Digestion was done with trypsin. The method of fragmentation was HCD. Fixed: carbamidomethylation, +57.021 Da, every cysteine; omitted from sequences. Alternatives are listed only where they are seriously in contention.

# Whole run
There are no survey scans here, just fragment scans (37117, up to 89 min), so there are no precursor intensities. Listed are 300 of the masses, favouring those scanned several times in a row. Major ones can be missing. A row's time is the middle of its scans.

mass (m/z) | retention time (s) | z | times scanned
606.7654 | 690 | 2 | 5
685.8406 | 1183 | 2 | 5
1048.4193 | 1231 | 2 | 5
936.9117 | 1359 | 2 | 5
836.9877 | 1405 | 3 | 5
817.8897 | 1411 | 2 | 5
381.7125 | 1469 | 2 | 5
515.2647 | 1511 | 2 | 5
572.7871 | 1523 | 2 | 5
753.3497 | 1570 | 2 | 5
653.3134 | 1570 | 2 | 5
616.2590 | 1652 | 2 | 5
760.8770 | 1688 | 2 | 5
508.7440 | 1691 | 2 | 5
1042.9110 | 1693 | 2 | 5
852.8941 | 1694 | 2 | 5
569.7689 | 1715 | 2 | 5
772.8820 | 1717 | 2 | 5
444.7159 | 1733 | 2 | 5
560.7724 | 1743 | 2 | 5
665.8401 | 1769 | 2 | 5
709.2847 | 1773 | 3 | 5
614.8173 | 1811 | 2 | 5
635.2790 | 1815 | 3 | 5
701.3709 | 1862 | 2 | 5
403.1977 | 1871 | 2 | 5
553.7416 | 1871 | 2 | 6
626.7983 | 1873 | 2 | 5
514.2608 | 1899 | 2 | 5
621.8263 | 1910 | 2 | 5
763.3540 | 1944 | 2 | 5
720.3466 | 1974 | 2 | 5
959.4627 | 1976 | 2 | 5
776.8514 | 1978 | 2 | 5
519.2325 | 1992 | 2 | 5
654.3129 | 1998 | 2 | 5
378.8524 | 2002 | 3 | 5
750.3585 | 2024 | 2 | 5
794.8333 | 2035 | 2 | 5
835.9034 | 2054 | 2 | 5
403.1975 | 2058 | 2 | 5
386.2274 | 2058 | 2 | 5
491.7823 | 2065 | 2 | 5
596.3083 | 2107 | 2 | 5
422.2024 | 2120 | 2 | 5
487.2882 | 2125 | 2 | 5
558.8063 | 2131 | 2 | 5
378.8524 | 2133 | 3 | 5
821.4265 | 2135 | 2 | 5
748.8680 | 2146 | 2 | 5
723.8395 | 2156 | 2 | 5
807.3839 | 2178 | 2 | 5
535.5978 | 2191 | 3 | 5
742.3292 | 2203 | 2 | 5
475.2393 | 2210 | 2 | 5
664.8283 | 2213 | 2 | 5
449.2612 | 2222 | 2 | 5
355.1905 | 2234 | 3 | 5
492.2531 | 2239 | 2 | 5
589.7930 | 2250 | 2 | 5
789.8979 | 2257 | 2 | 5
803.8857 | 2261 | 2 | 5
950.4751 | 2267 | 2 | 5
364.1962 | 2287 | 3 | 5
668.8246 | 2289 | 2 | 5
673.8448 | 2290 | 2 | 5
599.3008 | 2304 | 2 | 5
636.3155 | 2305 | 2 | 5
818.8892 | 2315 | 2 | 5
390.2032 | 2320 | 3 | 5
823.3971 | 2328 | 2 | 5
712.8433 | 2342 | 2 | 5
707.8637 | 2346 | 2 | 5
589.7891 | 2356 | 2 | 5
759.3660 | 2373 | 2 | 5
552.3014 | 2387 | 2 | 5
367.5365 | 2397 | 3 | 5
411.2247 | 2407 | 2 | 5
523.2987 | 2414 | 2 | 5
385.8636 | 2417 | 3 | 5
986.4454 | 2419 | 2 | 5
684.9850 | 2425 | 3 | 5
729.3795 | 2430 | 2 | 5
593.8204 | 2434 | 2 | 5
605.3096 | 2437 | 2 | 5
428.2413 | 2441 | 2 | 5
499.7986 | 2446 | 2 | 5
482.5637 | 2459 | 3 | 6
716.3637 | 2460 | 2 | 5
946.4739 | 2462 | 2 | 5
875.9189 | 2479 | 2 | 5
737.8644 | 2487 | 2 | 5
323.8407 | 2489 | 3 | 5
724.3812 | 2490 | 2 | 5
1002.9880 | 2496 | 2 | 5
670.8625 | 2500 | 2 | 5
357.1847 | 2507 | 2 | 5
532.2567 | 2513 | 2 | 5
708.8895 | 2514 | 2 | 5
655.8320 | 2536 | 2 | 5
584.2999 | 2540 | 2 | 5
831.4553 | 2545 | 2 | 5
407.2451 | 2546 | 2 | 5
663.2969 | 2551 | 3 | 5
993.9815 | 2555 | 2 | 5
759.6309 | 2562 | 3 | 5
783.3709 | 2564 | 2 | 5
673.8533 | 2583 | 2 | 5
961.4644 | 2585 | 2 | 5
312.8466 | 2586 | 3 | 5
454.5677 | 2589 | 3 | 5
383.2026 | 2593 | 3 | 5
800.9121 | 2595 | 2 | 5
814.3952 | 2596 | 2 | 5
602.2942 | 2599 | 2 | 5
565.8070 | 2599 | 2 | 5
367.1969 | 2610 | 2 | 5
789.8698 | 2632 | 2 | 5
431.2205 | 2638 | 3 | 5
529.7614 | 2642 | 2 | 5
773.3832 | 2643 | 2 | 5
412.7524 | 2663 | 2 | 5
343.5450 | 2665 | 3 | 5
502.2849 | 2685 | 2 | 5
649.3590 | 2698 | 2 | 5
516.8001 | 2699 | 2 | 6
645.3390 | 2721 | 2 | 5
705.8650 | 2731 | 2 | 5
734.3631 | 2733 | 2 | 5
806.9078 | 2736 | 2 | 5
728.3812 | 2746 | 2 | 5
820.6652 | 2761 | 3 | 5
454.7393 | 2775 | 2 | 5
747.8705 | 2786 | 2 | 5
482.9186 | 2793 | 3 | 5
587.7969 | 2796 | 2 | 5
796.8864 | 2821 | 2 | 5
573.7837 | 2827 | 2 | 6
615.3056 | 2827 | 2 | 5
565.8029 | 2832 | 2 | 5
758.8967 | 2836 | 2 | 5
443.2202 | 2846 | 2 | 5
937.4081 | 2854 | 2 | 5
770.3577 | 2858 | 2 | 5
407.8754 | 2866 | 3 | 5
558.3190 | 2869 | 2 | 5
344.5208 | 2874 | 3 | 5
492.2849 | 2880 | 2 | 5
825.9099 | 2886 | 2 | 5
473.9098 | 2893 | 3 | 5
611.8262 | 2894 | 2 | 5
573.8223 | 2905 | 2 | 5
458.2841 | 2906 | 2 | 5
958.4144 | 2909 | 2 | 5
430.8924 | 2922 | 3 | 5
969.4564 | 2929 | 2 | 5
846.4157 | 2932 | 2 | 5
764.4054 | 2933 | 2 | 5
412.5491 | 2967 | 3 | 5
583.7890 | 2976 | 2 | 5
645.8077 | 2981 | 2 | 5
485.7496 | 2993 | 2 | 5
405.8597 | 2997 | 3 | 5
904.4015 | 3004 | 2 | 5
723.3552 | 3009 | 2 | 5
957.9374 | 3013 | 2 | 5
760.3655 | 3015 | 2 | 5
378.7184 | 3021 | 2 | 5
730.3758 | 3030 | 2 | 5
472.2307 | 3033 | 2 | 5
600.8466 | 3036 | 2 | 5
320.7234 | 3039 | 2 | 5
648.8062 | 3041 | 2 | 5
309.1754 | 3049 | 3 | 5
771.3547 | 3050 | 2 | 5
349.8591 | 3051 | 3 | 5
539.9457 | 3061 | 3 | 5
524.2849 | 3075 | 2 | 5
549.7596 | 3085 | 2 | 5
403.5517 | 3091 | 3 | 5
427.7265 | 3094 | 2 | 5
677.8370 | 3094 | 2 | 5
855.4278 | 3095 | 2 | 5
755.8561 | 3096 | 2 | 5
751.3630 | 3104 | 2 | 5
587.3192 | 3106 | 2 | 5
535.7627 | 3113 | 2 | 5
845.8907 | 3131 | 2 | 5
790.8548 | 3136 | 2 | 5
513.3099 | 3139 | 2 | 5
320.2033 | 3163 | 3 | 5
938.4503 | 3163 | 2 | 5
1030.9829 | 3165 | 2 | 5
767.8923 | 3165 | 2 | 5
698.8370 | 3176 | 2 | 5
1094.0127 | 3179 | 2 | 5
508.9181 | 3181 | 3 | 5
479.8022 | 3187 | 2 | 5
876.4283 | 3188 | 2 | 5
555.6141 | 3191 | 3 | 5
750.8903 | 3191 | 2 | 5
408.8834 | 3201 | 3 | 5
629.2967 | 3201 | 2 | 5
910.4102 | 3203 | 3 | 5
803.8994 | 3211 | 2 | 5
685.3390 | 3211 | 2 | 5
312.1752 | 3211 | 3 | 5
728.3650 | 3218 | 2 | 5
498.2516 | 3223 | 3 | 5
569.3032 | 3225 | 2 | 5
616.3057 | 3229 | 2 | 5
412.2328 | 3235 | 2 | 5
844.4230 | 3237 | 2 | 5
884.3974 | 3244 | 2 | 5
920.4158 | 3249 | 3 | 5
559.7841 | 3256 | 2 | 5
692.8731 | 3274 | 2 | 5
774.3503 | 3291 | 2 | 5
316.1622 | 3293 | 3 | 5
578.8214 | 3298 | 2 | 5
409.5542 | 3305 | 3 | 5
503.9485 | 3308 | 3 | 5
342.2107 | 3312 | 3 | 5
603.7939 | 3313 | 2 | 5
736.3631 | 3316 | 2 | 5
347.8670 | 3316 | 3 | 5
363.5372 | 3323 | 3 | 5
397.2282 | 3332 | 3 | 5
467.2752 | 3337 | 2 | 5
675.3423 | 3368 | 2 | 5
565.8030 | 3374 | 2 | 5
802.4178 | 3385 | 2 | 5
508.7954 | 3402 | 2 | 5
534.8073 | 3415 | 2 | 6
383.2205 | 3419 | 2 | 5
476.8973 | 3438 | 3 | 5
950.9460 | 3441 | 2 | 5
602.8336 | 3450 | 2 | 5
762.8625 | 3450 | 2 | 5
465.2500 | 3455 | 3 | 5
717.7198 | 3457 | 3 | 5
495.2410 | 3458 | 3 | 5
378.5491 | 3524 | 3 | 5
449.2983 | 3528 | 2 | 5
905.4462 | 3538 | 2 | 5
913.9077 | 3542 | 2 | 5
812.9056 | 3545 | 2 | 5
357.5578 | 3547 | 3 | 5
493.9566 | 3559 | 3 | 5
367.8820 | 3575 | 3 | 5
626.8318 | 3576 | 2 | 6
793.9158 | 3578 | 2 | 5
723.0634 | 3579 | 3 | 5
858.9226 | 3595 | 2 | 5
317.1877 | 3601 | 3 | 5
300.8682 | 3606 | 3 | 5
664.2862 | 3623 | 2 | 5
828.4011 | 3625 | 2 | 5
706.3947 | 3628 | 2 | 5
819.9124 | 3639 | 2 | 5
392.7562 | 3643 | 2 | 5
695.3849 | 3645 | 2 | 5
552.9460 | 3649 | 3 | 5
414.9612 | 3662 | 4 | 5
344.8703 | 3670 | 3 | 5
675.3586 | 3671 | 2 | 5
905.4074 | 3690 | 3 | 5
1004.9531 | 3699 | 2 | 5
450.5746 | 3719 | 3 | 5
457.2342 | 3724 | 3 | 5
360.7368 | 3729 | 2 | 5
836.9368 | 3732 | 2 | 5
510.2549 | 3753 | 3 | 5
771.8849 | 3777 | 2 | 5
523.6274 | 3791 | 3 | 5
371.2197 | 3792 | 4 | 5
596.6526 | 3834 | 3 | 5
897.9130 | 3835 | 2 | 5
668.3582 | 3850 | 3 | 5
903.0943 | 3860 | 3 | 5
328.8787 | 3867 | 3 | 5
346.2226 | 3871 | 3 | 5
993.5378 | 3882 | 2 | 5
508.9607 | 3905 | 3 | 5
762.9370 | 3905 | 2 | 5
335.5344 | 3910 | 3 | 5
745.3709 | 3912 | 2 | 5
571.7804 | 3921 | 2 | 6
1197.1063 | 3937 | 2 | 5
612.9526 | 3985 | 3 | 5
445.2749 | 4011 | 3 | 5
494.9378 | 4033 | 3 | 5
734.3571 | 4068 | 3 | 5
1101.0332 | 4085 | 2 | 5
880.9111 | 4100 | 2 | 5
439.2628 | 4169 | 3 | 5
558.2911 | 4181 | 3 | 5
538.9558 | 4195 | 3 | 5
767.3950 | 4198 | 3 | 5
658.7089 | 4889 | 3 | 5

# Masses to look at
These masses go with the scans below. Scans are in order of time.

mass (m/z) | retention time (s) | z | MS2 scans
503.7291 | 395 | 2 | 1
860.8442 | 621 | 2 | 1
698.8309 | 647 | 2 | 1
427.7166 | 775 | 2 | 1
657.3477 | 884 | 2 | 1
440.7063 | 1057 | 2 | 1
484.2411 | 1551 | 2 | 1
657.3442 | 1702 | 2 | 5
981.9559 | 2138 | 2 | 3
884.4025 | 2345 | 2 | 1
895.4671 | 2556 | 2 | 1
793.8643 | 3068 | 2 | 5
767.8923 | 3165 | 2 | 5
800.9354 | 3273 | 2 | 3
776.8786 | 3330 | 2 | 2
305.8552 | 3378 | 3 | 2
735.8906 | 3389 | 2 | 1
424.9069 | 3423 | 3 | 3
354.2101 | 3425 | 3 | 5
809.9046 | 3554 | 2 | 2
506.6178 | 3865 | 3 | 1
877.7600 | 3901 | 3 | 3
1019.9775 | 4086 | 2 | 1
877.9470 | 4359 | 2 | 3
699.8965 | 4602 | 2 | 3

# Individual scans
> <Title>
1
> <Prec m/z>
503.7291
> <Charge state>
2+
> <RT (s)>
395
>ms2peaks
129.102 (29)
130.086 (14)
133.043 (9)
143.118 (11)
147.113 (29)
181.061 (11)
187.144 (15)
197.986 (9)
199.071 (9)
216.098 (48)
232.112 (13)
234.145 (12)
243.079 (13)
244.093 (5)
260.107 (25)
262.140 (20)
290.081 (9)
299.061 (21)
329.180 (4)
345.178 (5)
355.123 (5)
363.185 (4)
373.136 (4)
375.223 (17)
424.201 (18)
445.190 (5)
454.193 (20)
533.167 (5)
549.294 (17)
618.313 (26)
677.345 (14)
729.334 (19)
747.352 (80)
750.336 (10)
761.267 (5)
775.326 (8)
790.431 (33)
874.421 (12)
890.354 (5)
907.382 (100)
What each peak is: 147.113 y1 +K, 262.140 y2 +D, 375.223 y3 +L, 618.313 y5 +NE, 747.352 y6 +E, 907.382 y7 +C, 454.193 y7++, 260.107 b2 +VC, 129.102 y1-H2O, 130.086 y1-NH3, 890.354 y7-NH3, 445.190 y7-H2O++, 232.112 a2, 216.098 internal-EN-CO, 244.093 internal-EN, 290.081 internal-CE, 355.123 internal-ENE-H2O, 373.136 internal-ENE, 533.167 internal-CENE, 133.043 imm(C(cam))
Assignment: VCENELDK
Estimated confidence: 95%

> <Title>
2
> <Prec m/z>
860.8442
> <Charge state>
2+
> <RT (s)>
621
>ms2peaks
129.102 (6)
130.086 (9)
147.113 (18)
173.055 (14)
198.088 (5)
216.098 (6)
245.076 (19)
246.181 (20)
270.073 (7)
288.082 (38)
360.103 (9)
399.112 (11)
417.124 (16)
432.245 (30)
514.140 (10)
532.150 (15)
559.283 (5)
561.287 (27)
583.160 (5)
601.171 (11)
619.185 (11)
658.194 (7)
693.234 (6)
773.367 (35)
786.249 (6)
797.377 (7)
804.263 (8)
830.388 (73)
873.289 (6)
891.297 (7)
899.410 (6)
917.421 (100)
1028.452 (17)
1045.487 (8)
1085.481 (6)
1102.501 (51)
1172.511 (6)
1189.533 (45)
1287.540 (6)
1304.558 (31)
What each peak is: 147.113 y1 +K, 246.181 y2 +V, 432.245 y4 +GE, 561.287 y5 +E, 773.367 y7 +PD, 830.388 y8 +G, 917.421 y9 +S, 1045.487 y10 +Q, 1102.501 y11 +G, 1189.533 y12 +S, 1304.558 y13 +D, 173.055 b2 +DG, 288.082 b3 +D, 417.124 b4 +E, 532.150 b5 +D, 619.185 b6 +S, 804.263 b8 +GQ, 891.297 b9 +S, 129.102 y1-H2O, 130.086 y1-NH3, 899.410 y9-H2O, 1028.452 y10-NH3, 1085.481 y11-NH3, 1172.511 y12-NH3, 1287.540 y13-NH3, 270.073 b3-H2O, 399.112 b4-H2O, 514.140 b5-H2O, 601.171 b6-H2O, 658.194 b7-H2O, 786.249 b8-H2O, 873.289 b9-H2O, 198.088 internal-QS-H2O, 216.098 internal-QS, 245.076 internal-DE, 360.103 internal-DED
Assignment: DGDEDSGQSGPDEGEVK
Estimated confidence: 99%

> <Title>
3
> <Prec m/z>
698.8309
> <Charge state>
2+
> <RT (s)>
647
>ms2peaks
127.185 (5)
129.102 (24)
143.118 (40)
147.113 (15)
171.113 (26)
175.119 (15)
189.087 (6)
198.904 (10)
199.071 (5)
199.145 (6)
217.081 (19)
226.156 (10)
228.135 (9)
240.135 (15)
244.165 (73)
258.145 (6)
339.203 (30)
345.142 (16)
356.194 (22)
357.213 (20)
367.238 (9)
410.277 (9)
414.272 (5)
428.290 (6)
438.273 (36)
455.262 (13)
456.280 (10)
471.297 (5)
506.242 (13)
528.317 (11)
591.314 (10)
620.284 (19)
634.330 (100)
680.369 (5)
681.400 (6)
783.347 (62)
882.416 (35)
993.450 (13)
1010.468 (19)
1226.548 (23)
What each peak is: 147.113 y1 +K, 506.242 y4 +CQA, 620.284 y5 +N, 783.347 y6 +Y, 882.416 y7 +V, 1010.468 y8 +Q, 1226.548 y10 +SE, 171.113 b2 +AV, 258.145 b3 +S, 129.102 y1-H2O, 993.450 y8-NH3, 240.135 b3-H2O, 143.118 a2, 345.142 internal-SEQ
Assignment: AVSEQVYNCQAK
Estimated confidence: 99%

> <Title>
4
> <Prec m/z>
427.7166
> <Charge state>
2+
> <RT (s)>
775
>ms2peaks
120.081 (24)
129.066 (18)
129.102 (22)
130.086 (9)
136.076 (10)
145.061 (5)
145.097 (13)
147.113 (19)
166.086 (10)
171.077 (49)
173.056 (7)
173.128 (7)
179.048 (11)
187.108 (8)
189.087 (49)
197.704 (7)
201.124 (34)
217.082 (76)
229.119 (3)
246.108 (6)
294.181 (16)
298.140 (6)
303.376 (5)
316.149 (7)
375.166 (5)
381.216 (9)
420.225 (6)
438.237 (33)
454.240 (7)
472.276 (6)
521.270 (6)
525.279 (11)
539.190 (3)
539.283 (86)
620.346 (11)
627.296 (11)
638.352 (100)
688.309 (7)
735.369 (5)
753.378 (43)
What each peak is: 147.113 y1 +K, 294.181 y2 +F, 381.216 y3 +S, 438.237 y4 +G, 539.283 y5 +T, 638.352 y6 +V, 753.378 y7 +D, 217.082 b2 +TD, 316.149 b3 +V, 129.102 y1-H2O, 130.086 y1-NH3, 420.225 y4-H2O, 521.270 y5-H2O, 620.346 y6-H2O, 735.369 y7-H2O, 298.140 b3-H2O, 189.087 a2, 145.061 internal-GS, 173.128 internal-VT-CO, 201.124 internal-VT, 246.108 internal-TGS, 120.081 imm(F)
Assignment: TDVTGSFK
Estimated confidence: 99%

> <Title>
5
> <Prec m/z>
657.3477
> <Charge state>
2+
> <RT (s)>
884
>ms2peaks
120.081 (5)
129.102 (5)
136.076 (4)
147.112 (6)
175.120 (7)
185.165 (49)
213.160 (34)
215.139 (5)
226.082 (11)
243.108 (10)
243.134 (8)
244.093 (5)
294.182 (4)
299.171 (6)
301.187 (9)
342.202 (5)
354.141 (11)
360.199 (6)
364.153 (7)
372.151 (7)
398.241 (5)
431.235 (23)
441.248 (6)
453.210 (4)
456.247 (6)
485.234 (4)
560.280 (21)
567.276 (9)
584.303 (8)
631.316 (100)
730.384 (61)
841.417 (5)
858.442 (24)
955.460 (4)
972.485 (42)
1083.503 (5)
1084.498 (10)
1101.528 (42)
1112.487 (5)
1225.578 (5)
What each peak is: 175.120 y1 +R, 360.199 y3 +NA, 431.235 y4 +A, 560.280 y5 +E, 631.316 y6 +A, 730.384 y7 +V, 858.442 y8 +Q, 972.485 y9 +N, 1101.528 y10 +E, 213.160 b2 +VL, 342.202 b3 +E, 456.247 b4 +N, 584.303 b5 +Q, 841.417 y8-NH3, 955.460 y9-NH3, 1084.498 y10-NH3, 567.276 b5-NH3, 185.165 a2, 215.139 internal-LE-CO, 226.082 internal-EN-H2O, 243.108 internal-NQ, 243.134 internal-LE, 244.093 internal-EN, 299.171 internal-QVA, 354.141 internal-ENQ-H2O, 372.151 internal-ENQ, 485.234 internal-LENQ
Assignment: VLENQVAEANAR
Estimated confidence: 99%

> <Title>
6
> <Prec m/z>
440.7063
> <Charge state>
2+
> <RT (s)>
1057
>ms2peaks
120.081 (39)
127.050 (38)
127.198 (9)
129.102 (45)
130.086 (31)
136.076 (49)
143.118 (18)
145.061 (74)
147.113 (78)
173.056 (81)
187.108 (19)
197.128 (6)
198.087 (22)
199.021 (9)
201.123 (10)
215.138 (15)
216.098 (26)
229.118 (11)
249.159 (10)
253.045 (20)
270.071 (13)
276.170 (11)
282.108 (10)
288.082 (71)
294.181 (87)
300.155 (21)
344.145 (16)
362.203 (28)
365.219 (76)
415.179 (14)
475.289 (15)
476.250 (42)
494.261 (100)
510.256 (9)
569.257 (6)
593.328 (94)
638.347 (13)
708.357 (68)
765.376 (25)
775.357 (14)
What each peak is: 147.113 y1 +K, 294.181 y2 +F, 365.219 y3 +A, 494.261 y4 +E, 593.328 y5 +V, 708.357 y6 +D, 765.376 y7 +G, 173.056 b2 +DG, 288.082 b3 +D, 129.102 y1-H2O, 130.086 y1-NH3, 276.170 y2-H2O, 476.250 y4-H2O, 270.071 b3-H2O, 145.061 a2, 201.123 internal-VE-CO, 229.118 internal-VE, 300.155 internal-VEA, 344.145 internal-DVE, 415.179 internal-DVEA, 120.081 imm(F)
Assignment: DGDVEAFK
Estimated confidence: 99%

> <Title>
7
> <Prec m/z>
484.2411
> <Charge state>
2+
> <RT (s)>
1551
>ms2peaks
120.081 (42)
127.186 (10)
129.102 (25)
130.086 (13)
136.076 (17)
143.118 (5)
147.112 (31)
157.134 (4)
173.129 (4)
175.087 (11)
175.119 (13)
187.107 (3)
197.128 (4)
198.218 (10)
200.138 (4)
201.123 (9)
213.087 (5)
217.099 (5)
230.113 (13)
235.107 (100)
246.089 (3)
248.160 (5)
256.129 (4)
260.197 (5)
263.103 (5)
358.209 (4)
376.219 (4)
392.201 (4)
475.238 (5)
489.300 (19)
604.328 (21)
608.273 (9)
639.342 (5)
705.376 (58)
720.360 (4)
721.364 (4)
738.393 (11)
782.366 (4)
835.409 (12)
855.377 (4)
What each peak is: 147.112 y1 +K, 248.160 y2 +T, 376.219 y3 +Q, 489.300 y4 +L, 604.328 y5 +D, 705.376 y6 +T, 263.103 b2 +DF, 129.102 y1-H2O, 130.086 y1-NH3, 358.209 y3-H2O, 235.107 a2, 475.238 prec-H2O++, 230.113 internal-QT, 120.081 imm(F)
Assignment: DFTDLQTK
Estimated confidence: 95%

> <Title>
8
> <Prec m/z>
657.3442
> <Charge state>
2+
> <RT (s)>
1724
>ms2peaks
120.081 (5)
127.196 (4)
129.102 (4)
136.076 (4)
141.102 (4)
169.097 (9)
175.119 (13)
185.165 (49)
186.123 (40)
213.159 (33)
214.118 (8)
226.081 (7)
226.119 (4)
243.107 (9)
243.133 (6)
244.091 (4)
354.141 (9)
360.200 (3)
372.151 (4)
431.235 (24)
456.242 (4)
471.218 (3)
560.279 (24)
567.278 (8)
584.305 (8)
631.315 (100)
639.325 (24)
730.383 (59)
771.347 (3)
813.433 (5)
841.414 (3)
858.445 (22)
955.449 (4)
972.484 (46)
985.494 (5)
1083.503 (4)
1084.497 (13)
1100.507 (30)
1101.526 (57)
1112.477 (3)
The same precursor as scan 5, but 14 min later. Shared peaks include scan 5's y3, y4, y5, y6, y7, y8, y9 and y10.
What each peak is: 175.119 y1 +R, 360.200 y3 +NA, 431.235 y4 +A, 560.279 y5 +E, 631.315 y6 +A, 730.383 y7 +V, 858.445 y8 +Q, 972.484 y9 +N, 1101.526 y10 +E, 213.159 b2 +VL, 456.242 b4 +EN, 584.305 b5 +Q, 841.414 y8-NH3, 955.449 y9-NH3, 1084.497 y10-NH3, 567.278 b5-NH3, 185.165 a2, 226.081 internal-EN-H2O, 243.107 internal-NQ, 243.133 internal-LE, 244.091 internal-EN, 354.141 internal-ENQ-H2O, 372.151 internal-ENQ, 471.218 internal-ENQV
Assignment: VLENQVAEANAR
Estimated confidence: 99%

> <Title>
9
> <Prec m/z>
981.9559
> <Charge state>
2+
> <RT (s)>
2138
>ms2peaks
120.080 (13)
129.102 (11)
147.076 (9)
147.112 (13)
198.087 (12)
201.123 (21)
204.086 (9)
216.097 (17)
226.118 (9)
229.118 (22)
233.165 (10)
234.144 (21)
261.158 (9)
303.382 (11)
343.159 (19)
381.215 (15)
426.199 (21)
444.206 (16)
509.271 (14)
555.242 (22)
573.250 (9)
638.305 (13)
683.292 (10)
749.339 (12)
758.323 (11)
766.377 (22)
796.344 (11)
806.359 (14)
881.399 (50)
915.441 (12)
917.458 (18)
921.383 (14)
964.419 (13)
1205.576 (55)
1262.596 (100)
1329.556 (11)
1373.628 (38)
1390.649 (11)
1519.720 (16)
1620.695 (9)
What each peak is: 147.112 y1 +K, 234.144 y2 +S, 381.215 y3 +F, 509.271 y4 +Q, 638.305 y5 +E, 766.377 y6 +Q, 881.399 y7 +D, 1205.576 y10 +PQV, 1262.596 y11 +G, 1390.649 y12 +Q, 229.118 b2 +DL, 343.159 b3 +N, 444.206 b4 +T, 573.250 b5 +E, 758.323 b7 +QG, 129.102 y1-H2O, 749.339 y6-NH3, 1373.628 y12-NH3, 915.441 y16-H2O++, 426.199 b4-H2O, 555.242 b5-H2O, 683.292 b6-H2O, 201.123 a2, 198.087 internal-NT-H2O, 216.097 internal-NT, 226.118 internal-PQ, 120.080 imm(F)
Assignment: DLNTEQGPQVDQEQFSK
Estimated confidence: 99%

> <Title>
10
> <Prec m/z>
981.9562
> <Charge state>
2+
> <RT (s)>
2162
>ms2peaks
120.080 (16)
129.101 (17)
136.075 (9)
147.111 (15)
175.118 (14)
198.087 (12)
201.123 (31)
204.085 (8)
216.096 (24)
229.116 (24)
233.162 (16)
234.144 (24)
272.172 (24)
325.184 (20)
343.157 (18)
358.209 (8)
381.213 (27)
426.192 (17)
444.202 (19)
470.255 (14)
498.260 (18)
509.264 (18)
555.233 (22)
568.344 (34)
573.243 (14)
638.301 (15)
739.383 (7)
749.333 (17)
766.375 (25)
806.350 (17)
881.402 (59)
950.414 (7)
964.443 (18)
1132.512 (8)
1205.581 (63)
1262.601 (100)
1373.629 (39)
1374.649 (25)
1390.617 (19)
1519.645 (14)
Same precursor as scan 9 and at about the same time. The peaks in common include scan 9's y2, y3, y4, y5, y6, y7, y10 and y11.
What each peak is: 147.111 y1 +K, 234.144 y2 +S, 381.213 y3 +F, 509.264 y4 +Q, 638.301 y5 +E, 766.375 y6 +Q, 881.402 y7 +D, 1205.581 y10 +PQV, 1262.601 y11 +G, 229.116 b2 +DL, 343.157 b3 +N, 444.202 b4 +T, 573.243 b5 +E, 129.101 y1-H2O, 749.333 y6-NH3, 1373.629 y12-NH3, 426.192 b4-H2O, 555.233 b5-H2O, 201.123 a2, 198.087 internal-NT-H2O, 216.096 internal-NT, 325.184 internal-PQV, 120.080 imm(F)
Assignment: DLNTEQGPQVDQEQFSK
Estimated confidence: 99%

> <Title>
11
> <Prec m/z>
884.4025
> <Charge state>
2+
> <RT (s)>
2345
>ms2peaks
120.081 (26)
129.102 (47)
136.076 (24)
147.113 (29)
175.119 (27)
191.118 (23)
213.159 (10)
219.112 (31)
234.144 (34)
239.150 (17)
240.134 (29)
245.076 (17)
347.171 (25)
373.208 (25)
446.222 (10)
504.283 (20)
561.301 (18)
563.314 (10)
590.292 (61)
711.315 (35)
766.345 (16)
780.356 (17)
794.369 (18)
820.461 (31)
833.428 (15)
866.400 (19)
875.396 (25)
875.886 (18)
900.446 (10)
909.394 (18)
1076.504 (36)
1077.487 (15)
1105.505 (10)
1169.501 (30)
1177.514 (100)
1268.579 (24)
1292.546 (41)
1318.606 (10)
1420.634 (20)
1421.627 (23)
What each peak is: 147.113 y1 +K, 234.144 y2 +S, 780.356 y7, 1177.514 y11, 1292.546 y12 +D, 1420.634 y13 +K, 219.112 b2 +AF, 347.171 b3 +Q, 590.292 b5 +KD, 129.102 y1-H2O, 191.118 a2, 875.396 prec-NH3++, 120.081 imm(F), 1421.627 y13 isotope
Assignment: AFQKDPNADCSAEVSK at M+1
Estimated confidence: 90%

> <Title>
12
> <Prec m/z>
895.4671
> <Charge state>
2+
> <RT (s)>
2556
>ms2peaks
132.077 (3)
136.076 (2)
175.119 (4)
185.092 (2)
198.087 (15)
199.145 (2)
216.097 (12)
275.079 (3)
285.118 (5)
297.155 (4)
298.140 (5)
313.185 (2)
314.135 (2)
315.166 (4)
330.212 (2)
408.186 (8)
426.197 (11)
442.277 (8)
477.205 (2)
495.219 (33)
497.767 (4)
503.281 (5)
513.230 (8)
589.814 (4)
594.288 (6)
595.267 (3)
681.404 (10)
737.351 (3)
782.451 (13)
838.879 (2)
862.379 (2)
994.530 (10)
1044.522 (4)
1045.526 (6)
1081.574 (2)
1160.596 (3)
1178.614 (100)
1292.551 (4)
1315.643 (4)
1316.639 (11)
What each peak is: 175.119 y1 +R, 442.277 y4 +PVA, 681.404 y7 +PAA, 782.451 y8 +T, 994.530 y10 +PD, 497.767 y10++, 1178.614 y12 +PS, 589.814 y12++, 298.140 b3 +[Gln->pyro-Glu]-QVS, 426.197 b4 +Q, 513.230 b5 +S, 1160.596 y12-H2O, 408.186 b4-H2O, 495.219 b5-H2O, 594.288 b6-H2O, 595.267 b6-NH3, 185.092 internal-PS, 198.087 internal-SQ-H2O, 216.097 internal-SQ, 297.155 internal-VSQ-H2O, 314.135 internal-PDT, 315.166 internal-VSQ
Assignment: [Gln->pyro-Glu]-QVSQSVPSPDTPAAPVAR
Estimated confidence: 90%

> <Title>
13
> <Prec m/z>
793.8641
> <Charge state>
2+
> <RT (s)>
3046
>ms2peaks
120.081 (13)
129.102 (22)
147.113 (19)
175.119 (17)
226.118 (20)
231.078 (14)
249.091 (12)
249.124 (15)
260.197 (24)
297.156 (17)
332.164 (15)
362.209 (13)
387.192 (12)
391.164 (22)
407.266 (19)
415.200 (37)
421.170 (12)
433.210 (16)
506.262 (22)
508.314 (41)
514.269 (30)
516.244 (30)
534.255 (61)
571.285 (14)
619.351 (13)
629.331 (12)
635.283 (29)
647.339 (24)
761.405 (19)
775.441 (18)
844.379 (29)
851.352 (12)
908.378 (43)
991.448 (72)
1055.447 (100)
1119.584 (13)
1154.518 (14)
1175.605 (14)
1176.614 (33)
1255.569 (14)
What each peak is: 175.119 y1 +R, 635.283 y5, 851.352 y7 +SE, 908.378 y8 +G, 1055.447 y9 +F, 1154.518 y10 +V, 1255.569 y11 +T, 332.164 b3 +ALM[Oxidation], 433.210 b4 +T, 571.285 y5-CH4SO, 844.379 y8-CH4SO, 991.448 y9-CH4SO, 415.200 b4-H2O, 514.269 b5-H2O, 421.170 internal-FGSE, 120.081 imm(F)
Assignment: ALM[Oxidation]TVFGSEPDM[Oxidation]TR
Estimated confidence: 99%

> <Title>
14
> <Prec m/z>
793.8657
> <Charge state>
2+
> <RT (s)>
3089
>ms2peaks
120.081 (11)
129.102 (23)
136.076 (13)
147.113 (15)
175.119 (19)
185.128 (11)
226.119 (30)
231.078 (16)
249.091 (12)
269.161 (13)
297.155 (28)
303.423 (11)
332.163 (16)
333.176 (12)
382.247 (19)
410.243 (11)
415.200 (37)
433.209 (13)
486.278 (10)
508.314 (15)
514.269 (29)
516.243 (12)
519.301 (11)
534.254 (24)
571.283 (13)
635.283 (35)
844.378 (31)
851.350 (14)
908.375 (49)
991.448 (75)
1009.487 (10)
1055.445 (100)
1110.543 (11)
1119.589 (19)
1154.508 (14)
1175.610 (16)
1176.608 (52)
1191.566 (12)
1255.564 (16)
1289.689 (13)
Same precursor as scan 13. The peaks in common include that scan's b4, y1, y5, y7, y8, y9, y10 and y11.
What each peak is: 175.119 y1 +R, 635.283 y5, 851.350 y7 +SE, 908.375 y8 +G, 1055.445 y9 +F, 1154.508 y10 +V, 1255.564 y11 +T, 185.128 b2 +AL, 332.163 b3 +M[Oxidation], 433.209 b4 +T, 571.283 y5-CH4SO, 844.378 y8-CH4SO, 991.448 y9-CH4SO, 1191.566 y11-CH4SO, 415.200 b4-H2O, 514.269 b5-H2O, 231.078 internal-M[Oxidation]T-H2O, 249.091 internal-M[Oxidation]T, 120.081 imm(F)
Assignment: ALM[Oxidation]TVFGSEPDM[Oxidation]TR
Estimated confidence: 99%
Probable second peptide in the scan: APGAIGPYNQAVIADK (2+, m/z 792.93): 147.113 y1, 226.119 b3, 297.155 b4, 333.176 y3, 1175.610 y11

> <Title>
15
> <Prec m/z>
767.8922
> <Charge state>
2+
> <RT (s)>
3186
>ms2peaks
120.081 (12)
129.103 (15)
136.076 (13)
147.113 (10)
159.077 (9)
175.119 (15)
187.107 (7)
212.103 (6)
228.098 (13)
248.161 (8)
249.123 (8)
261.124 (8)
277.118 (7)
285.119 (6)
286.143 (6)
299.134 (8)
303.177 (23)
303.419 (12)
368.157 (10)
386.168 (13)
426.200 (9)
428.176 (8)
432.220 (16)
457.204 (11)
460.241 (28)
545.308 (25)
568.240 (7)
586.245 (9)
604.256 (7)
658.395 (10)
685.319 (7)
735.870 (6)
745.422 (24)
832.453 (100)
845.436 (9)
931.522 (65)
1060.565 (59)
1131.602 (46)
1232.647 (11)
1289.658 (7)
What each peak is: 175.119 y1 +R, 303.177 y2 +Q, 432.220 y3 +E, 545.308 y4 +L, 658.395 y5 +I, 745.422 y6 +S, 832.453 y7 +S, 931.522 y8 +V, 1060.565 y9 +E, 1131.602 y10 +A, 1232.647 y11 +T, 159.077 b2 +AS, 604.256 b7, 228.098 b3-H2O, 285.119 b4-H2O, 386.168 b5-H2O, 457.204 b6-H2O, 586.245 b7-H2O, 685.319 b8-H2O, 187.107 internal-VS
Assignment: ASSGTAEVSSILEQR
Estimated confidence: 99%

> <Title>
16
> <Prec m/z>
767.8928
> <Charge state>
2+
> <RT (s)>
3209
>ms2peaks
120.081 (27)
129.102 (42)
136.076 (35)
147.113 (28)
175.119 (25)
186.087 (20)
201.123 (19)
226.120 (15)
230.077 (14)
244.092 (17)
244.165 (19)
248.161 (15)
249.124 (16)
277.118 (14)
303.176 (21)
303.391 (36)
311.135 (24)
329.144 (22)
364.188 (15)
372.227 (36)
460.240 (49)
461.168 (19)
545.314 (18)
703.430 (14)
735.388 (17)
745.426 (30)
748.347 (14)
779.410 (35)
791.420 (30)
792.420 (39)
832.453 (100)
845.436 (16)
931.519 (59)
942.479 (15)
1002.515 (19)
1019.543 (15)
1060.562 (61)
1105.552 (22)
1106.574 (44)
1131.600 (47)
Same precursor as scan 15 and at about the same time. The peaks in common include that scan's y1, y2, y6, y7, y8, y9 and y10.
What each peak is: 175.119 y1 +R, 303.176 y2 +Q, 745.426 y6, 832.453 y7 +S, 931.519 y8 +V, 1060.562 y9 +E, 1131.600 y10 +A
Assignment: ASSGTAEVSSILEQR
Estimated confidence: 99%

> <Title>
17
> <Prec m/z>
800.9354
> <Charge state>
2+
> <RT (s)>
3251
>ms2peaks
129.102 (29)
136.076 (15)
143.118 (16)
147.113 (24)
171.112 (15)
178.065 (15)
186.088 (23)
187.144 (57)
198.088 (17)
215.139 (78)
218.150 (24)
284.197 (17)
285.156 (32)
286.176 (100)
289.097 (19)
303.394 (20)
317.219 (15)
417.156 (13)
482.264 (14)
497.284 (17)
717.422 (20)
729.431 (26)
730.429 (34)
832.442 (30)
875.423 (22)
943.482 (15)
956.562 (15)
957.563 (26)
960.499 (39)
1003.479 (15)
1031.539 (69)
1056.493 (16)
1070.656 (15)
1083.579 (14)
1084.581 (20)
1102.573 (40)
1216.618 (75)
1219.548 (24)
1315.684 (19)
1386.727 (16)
What each peak is: 147.113 y1 +K, 218.150 y2 +A, 317.219 y3 +V, 717.422 y7, 832.442 y8 +D, 960.499 y9 +Q, 1031.539 y10 +A, 1102.573 y11 +A, 1216.618 y12 +N, 1315.684 y13 +V, 1386.727 y14 +A, 215.139 b2 +TL, 286.176 b3 +A, 129.102 y1-H2O, 943.482 y9-NH3, 482.264 b5-NH3, 187.144 a2, 143.118 internal-AV-CO, 171.112 internal-AV, 186.088 internal-NA, 284.197 internal-LAV, 285.156 internal-AVN
Assignment: TLAVNAAQDSAELVAK
Estimated confidence: 99%

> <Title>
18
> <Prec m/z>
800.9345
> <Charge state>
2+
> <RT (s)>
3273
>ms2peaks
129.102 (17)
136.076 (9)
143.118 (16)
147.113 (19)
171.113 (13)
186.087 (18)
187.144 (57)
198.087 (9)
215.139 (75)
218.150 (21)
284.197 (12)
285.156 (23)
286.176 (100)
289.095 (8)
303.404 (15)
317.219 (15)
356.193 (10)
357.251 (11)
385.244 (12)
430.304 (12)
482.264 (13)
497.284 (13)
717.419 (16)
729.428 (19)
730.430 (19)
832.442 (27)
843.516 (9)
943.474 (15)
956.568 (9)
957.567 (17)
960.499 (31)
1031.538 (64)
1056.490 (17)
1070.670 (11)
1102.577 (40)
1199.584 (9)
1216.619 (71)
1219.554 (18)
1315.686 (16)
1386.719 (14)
Same precursor as scan 17 and at about the same time. The peaks in common include scan 17's y7, y8, y9, y10, y11, y12, y13 and y14.
What each peak is: 147.113 y1 +K, 218.150 y2 +A, 317.219 y3 +V, 430.304 y4 +L, 717.419 y7 +SAE, 832.442 y8 +D, 960.499 y9 +Q, 1031.538 y10 +A, 1102.577 y11 +A, 1216.619 y12 +N, 1315.686 y13 +V, 1386.719 y14 +A, 215.139 b2 +TL, 286.176 b3 +A, 385.244 b4 +V, 129.102 y1-H2O, 943.474 y9-NH3, 1199.584 y12-NH3, 482.264 b5-NH3, 187.144 a2, 357.251 a4, 143.118 internal-AV-CO, 171.113 internal-AV, 186.087 internal-NA, 284.197 internal-LAV, 285.156 internal-AVN, 356.193 internal-AVNA
Assignment: TLAVNAAQDSAELVAK
Estimated confidence: 99%

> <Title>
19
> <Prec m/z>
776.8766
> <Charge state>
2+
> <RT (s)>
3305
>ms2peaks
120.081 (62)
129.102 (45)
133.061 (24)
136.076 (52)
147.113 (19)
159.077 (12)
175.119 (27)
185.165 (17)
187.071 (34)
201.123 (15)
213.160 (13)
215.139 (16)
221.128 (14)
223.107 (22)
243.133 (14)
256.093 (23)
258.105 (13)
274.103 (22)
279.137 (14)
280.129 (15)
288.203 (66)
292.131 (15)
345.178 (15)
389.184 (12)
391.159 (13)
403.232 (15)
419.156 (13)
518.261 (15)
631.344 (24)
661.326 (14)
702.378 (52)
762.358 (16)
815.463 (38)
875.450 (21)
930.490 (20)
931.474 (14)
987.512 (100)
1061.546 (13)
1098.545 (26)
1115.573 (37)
What each peak is: none made
Assignment: not identified

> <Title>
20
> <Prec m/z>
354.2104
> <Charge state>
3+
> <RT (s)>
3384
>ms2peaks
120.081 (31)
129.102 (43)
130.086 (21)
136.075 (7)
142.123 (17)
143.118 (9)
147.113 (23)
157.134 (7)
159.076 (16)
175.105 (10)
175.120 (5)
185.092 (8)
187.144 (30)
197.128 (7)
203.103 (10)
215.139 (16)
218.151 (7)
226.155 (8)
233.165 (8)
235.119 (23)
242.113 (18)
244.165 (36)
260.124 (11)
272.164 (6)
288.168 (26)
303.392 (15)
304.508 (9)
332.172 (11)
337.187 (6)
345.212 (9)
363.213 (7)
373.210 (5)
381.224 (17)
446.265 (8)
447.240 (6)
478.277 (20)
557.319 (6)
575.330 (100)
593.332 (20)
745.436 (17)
What each peak is: 147.113 y1 +K, 244.165 y2 +P, 381.224 y3 +H, 478.277 y4 +P, 575.330 y5 +P, 288.168 y5++, 745.436 y7 +GL, 215.139 b2 +IT, 373.210 b4 +TG, 129.102 y1-H2O, 130.086 y1-NH3, 226.155 y2-H2O, 363.213 y3-H2O, 197.128 b2-H2O, 187.144 a2, 345.212 a4, 159.076 internal-TG, 185.092 internal-TT-H2O, 203.103 internal-TT, 235.119 internal-PH, 242.113 internal-TTG-H2O, 260.124 internal-TTG, 332.172 internal-PPH
Assignment: ITTGLPPHPK
Estimated confidence: 99%

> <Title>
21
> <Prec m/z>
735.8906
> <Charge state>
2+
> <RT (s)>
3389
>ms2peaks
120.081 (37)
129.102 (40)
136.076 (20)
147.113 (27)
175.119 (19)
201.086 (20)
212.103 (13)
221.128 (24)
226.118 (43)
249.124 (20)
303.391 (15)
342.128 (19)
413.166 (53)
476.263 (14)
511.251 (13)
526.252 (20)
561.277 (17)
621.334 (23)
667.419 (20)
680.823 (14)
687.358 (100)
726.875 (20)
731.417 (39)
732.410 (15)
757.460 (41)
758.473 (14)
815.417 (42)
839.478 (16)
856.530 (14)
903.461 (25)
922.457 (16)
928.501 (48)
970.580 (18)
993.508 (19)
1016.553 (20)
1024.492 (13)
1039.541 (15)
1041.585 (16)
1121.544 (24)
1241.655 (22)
What each peak is: 175.119 y1 +R, 476.263 y4 +PGF, 687.358 y6 +PN, 815.417 y7 +Q, 928.501 y8 +L, 1041.585 y9 +L, 1241.655 y11 +EA, 621.334 y11++, 212.103 b2-H2O, 342.128 b3-NH3, 413.166 b4-NH3, 526.252 b5-NH3, 201.086 internal-EA, 226.118 internal-QP, 120.081 imm(F)
Assignment: QTEALLQPNPGFR
Estimated confidence: 99%

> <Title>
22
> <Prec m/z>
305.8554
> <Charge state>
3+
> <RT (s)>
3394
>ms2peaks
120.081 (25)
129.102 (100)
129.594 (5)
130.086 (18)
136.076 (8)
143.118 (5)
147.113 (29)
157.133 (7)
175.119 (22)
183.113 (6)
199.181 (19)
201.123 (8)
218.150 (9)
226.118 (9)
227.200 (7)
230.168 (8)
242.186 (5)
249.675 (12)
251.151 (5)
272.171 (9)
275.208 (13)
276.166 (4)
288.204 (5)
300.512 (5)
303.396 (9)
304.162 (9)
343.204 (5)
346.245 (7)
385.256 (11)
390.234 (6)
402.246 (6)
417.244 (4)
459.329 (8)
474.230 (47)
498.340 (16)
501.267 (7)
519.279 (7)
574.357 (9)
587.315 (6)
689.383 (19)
What each peak is: 147.113 y1 +K, 218.150 y2 +A, 346.245 y3 +K, 459.329 y4 +L, 230.168 y4++, 574.357 y5 +D, 689.383 y6 +D, 129.102 y1-H2O, 130.086 y1-NH3, 201.123 y2-NH3, 199.181 a2
Assignment: LIDDLKAK
Estimated confidence: 90%

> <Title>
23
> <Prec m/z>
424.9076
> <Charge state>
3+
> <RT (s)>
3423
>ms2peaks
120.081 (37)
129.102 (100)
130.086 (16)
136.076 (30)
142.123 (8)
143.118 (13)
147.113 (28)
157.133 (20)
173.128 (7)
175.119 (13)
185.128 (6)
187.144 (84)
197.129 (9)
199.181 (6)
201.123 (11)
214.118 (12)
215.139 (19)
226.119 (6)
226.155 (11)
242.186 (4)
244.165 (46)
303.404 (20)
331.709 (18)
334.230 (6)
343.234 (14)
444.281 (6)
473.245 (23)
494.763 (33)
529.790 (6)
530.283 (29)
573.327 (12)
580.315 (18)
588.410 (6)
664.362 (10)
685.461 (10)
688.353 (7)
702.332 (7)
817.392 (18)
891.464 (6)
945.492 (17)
What each peak is: 147.113 y1 +K, 244.165 y2 +P, 444.281 y4 +SL, 573.327 y5 +E, 688.353 y6 +D, 817.392 y7 +E, 945.492 y8 +K, 473.245 y8++, 529.790 y9++ +I, 580.315 y10++ +T, 215.139 b2 +IT, 129.102 y1-H2O, 130.086 y1-NH3, 226.155 y2-H2O, 197.129 b2-H2O, 187.144 a2, 173.128 internal-SL-CO, 201.123 internal-SL, 242.186 internal-IK, 343.234 internal-TIK
Assignment: ITIKEDESLPK
Estimated confidence: 99%

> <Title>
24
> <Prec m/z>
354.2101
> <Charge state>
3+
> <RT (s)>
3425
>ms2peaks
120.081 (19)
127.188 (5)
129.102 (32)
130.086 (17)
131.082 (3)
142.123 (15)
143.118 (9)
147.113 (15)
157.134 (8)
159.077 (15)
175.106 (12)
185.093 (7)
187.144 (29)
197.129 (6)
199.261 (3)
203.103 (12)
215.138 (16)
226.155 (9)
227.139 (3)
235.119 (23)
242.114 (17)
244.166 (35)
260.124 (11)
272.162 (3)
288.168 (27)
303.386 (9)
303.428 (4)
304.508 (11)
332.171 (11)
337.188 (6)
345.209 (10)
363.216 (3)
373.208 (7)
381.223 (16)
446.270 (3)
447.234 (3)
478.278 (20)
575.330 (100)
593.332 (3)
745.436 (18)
The same precursor as scan 20. Recurring here: scan 20's b4, y1, y2, y3, y4, y5, y5++ and y7.
What each peak is: 147.113 y1 +K, 244.166 y2 +P, 381.223 y3 +H, 478.278 y4 +P, 575.330 y5 +P, 288.168 y5++, 745.436 y7 +GL, 215.138 b2 +IT, 373.208 b4 +TG, 129.102 y1-H2O, 130.086 y1-NH3, 226.155 y2-H2O, 227.139 y2-NH3, 363.216 y3-H2O, 197.129 b2-H2O, 187.144 a2, 131.082 internal-TG-CO, 159.077 internal-TG, 175.106 internal-TT-CO, 185.093 internal-TT-H2O, 203.103 internal-TT, 235.119 internal-PH, 242.114 internal-TTG-H2O, 260.124 internal-TTG, 272.162 internal-TGL, 332.171 internal-PPH
Assignment: ITTGLPPHPK
Estimated confidence: 99%

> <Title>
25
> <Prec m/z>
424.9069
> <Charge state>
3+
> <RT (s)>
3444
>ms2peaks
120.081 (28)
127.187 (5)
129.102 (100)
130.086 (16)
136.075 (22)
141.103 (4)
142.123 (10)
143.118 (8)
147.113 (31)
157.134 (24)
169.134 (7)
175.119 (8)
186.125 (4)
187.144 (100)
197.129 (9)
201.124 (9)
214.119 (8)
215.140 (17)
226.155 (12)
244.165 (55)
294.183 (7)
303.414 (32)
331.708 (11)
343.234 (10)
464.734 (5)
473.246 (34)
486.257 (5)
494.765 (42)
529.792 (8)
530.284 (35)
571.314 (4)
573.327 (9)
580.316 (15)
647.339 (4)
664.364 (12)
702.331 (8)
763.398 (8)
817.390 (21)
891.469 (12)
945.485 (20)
The same precursor as scan 23 and at about the same time. Shared peaks include that scan's y1, y2, y5, y7, y8, y8++, y9++ and y10++.
What each peak is: 147.113 y1 +K, 244.165 y2 +P, 573.327 y5 +ESL, 817.390 y7 +ED, 945.485 y8 +K, 473.246 y8++, 529.792 y9++ +I, 580.316 y10++ +T, 215.140 b2 +IT, 129.102 y1-H2O, 130.086 y1-NH3, 226.155 y2-H2O, 464.734 y8-NH3++, 571.314 y10-H2O++, 197.129 b2-H2O, 187.144 a2, 201.124 internal-SL, 343.234 internal-TIK, 486.257 internal-IKED
Assignment: ITIKEDESLPK
Estimated confidence: 99%

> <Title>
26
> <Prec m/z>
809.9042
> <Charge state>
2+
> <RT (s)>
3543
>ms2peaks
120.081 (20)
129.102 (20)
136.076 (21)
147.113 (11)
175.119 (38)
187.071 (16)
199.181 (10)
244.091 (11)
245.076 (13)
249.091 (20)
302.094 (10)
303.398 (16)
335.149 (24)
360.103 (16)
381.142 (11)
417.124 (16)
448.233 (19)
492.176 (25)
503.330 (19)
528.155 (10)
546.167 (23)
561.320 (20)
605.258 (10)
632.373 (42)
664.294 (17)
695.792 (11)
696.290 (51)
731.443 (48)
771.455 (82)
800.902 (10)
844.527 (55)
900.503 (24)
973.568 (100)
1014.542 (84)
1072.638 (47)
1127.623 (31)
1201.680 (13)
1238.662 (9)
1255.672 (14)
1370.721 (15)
What each peak is: 175.119 y1 +R, 335.149 y2 +C, 448.233 y3 +L, 561.320 y4 +L, 771.455 y6 +PI, 900.503 y7 +E, 1014.542 y8 +N, 1127.623 y9 +I, 1255.672 y10 +Q, 1370.721 y11 +D, 249.091 b2 +M[Oxidation]T, 492.176 b4 +DQ, 605.258 b5 +I, 1238.662 y10-NH3, 800.902 prec-H2O++, 244.091 internal-DQ
Assignment: M[Oxidation]TDQINEPILLCR
Estimated confidence: 99%

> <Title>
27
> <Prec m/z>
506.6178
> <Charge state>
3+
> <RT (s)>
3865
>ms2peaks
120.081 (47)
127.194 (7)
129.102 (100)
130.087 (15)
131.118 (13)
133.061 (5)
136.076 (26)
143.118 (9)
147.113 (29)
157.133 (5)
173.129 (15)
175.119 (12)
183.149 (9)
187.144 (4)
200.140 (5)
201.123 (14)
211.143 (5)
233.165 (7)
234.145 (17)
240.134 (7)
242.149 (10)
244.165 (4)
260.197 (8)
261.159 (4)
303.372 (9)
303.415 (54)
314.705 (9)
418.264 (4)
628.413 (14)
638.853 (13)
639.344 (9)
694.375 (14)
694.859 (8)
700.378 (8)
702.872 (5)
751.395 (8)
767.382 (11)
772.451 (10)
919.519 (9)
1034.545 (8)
What each peak is: 147.113 y1 +K, 234.145 y2 +S, 418.264 y4 +AI, 628.413 y6 +PL, 314.705 y6++, 772.451 y8 +GS, 919.519 y9 +F, 1034.545 y10 +D, 638.853 y13++ +GGK, 702.872 y14++ +Q, 242.149 b2 +LQ, 129.102 y1-H2O, 130.087 y1-NH3, 201.123 y4-NH3++, 694.375 y14-NH3++, 120.081 imm(F)
Assignment: LQGGKDFGSPLAISK
Estimated confidence: 99%

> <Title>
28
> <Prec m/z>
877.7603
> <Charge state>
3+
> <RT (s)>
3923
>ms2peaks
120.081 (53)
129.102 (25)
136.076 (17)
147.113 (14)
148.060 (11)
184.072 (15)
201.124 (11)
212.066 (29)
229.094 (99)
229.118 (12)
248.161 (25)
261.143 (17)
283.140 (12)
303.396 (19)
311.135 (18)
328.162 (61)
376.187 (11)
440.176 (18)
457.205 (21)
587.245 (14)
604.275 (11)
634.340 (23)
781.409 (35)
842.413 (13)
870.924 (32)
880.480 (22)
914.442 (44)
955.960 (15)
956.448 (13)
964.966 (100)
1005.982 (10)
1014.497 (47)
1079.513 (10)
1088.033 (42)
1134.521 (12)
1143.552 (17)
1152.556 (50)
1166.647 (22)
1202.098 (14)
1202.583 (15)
What each peak is: 147.113 y1 +K, 248.161 y2 +T, 634.340 y6, 781.409 y7 +F, 880.480 y8 +V, 1166.647 y11 +TGK, 842.413 y16++, 870.924 y17++ +G, 914.442 y18++ +S, 964.966 y19++ +T, 1014.497 y20++ +V, 1088.033 y21++ +F, 1152.556 y22++ +E, 1202.098 y23++ +V, 229.094 b2 +NN, 328.162 b3 +V, 457.205 b4 +E, 604.275 b5 +F, 129.102 y1-H2O, 955.960 y19-H2O++, 956.448 y19-NH3++, 1005.982 y20-NH3++, 1079.513 y21-NH3++, 1143.552 y22-H2O++, 212.066 b2-NH3, 311.135 b3-NH3, 440.176 b4-NH3, 587.245 b5-NH3, 201.124 internal-VT, 229.118 internal-VE, 376.187 internal-VEF, 120.081 imm(F)
Assignment: NNVEFVTSGSSNNDTGKVFGSLETK
Estimated confidence: 99%

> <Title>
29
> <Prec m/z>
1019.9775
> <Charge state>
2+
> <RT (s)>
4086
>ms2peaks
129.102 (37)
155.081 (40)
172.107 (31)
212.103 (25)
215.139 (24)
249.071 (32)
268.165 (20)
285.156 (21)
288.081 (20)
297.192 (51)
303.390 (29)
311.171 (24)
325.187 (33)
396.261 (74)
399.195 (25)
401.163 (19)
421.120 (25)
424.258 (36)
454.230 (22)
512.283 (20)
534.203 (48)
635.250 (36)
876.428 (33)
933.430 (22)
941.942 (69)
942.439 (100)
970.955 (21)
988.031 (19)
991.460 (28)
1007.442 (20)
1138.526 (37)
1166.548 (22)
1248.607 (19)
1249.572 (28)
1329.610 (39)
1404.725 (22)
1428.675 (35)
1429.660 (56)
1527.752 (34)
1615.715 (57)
What each peak is: 249.071 y2 +DD, 421.120 y4 +GD, 534.203 y5 +L, 635.250 y6 +T, 876.428 y8 +KL, 991.460 y9 +D, 1138.526 y10 +F, 1429.660 y12 +YQ, 1615.715 y14 +GE, 941.942 y17++ +PGL, 311.171 b4, 424.258 b5 +L, 1404.725 b13, 1249.572 y11-NH3, 933.430 y17-NH3++, 129.102 a2, 396.261 a5, 155.081 internal-GP, 212.103 internal-GPG, 215.139 internal-LT, 268.165 internal-PGL, 288.081 internal-GDD, 325.187 internal-GPGL, 454.230 internal-PGLGE, 942.439 y17++ isotope
Assignment: VGPGLGEYQFDKLTLGDDD
Estimated confidence: 90%

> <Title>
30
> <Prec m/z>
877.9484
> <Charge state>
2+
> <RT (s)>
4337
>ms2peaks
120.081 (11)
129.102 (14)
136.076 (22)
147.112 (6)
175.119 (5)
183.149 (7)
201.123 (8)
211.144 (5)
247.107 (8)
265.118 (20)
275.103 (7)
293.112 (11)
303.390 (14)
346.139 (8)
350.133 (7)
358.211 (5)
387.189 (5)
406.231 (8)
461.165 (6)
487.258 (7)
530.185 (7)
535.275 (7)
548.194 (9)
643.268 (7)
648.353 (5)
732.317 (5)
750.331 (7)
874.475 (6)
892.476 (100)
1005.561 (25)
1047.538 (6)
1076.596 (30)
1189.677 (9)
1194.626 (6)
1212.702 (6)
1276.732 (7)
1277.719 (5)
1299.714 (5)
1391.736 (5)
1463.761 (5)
What each peak is: 147.112 y1 +K, 406.231 y4 +TSA, 535.275 y5 +E, 648.353 y6 +L, 892.476 y8 +PF, 1005.561 y9 +I, 1076.596 y10 +A, 1189.677 y11 +L, 1276.732 y12 +S, 1391.736 y13 +D, 293.112 b2 +EY, 750.331 b7, 129.102 y1-H2O, 201.123 y2-NH3, 874.475 y8-H2O, 275.103 b2-H2O, 346.139 b3-H2O, 461.165 b4-H2O, 548.194 b5-H2O, 732.317 b7-H2O, 265.118 a2, 183.149 internal-IP-CO, 211.144 internal-IP, 350.133 internal-YAD, 358.211 internal-IPF, 387.189 internal-ADSL, 487.258 internal-PFLE, 120.081 imm(F), 136.076 imm(Y)
Assignment: EYADSLAIPFLETSAK
Estimated confidence: 99%

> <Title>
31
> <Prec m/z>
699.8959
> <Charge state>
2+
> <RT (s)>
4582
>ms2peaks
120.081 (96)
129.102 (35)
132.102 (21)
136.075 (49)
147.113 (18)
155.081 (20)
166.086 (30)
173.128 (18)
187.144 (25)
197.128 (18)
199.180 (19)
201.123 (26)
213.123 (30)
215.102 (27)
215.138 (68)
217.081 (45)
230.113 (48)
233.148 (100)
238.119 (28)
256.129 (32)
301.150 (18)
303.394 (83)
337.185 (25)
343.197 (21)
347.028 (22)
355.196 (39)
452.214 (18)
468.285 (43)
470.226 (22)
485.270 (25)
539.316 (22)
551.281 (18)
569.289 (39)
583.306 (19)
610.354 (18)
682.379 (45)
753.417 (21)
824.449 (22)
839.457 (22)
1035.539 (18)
What each peak is: 132.102 y1 +L, 233.148 y2 +T, 215.102 b2 +VD, 470.226 b5 +PGT, 569.289 b6 +V, 682.379 b7 +I, 753.417 b8 +A, 824.449 b9 +A, 215.138 y2-H2O, 452.214 b5-H2O, 551.281 b6-H2O, 1035.539 b11-H2O, 238.119 internal-PGT-H2O, 256.129 internal-PGT, 301.150 internal-ATQ, 343.197 internal-TQL, 355.196 internal-PGTV, 468.285 internal-PGTVI, 539.316 internal-PGTVIA
Assignment: VDPGTVIAATQLTL
Estimated confidence: 99%

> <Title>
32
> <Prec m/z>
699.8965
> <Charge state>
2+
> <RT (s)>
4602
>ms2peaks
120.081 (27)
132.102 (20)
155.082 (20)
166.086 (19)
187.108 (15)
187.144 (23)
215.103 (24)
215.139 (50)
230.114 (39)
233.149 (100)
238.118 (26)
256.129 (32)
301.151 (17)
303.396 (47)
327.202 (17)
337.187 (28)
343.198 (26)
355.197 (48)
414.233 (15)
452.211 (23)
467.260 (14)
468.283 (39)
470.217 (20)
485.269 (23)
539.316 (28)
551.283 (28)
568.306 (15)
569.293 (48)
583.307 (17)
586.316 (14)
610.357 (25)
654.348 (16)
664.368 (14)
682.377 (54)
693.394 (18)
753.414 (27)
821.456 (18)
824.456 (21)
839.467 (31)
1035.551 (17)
The same precursor as scan 31 and at about the same time. Recurring here: that scan's b2, b6, b7, b8, b9, y1 and y2.
What each peak is: 132.102 y1 +L, 233.149 y2 +T, 215.103 b2 +VD, 569.293 b6, 682.377 b7 +I, 753.414 b8 +A, 824.456 b9 +A, 215.139 y2-H2O, 452.211 b5-H2O, 551.283 b6-H2O, 664.368 b7-H2O, 1035.551 b11-H2O, 187.108 a2, 155.082 internal-PG, 230.114 internal-TQ, 238.118 internal-PGT-H2O, 256.129 internal-PGT, 301.151 internal-ATQ, 343.198 internal-TQL, 355.197 internal-PGTV, 414.233 internal-ATQL, 468.283 internal-PGTVI, 539.316 internal-PGTVIA
Assignment: VDPGTVIAATQLTL
Estimated confidence: 99%

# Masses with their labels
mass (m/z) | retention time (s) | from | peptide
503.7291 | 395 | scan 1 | VCENELDK
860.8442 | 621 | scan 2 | DGDEDSGQSGPDEGEVK
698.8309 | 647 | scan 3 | AVSEQVYNCQAK
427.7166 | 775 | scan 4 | TDVTGSFK
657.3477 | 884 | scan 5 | VLENQVAEANAR
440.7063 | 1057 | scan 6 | DGDVEAFK
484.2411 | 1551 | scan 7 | DFTDLQTK
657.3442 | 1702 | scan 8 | VLENQVAEANAR
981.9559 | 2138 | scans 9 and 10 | DLNTEQGPQVDQEQFSK
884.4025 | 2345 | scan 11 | AFQKDPNADCSAEVSK at M+1
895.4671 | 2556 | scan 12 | [Gln->pyro-Glu]-QVSQSVPSPDTPAAPVAR
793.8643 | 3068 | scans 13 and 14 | ALM[Oxidation]TVFGSEPDM[Oxidation]TR
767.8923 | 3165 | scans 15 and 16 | ASSGTAEVSSILEQR
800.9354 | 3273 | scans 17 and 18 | TLAVNAAQDSAELVAK
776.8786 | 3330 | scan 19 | unknown
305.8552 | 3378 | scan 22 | LIDDLKAK
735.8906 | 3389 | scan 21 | QTEALLQPNPGFR
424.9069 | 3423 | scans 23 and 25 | ITIKEDESLPK
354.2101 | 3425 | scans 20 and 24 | ITTGLPPHPK
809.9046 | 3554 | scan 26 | M[Oxidation]TDQINEPILLCR
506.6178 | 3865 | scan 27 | LQGGKDFGSPLAISK
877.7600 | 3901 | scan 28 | NNVEFVTSGSSNNDTGKVFGSLETK
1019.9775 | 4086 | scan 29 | VGPGLGEYQFDKLTLGDDD
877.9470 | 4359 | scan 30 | EYADSLAIPFLETSAK
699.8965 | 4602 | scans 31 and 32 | VDPGTVIAATQLTL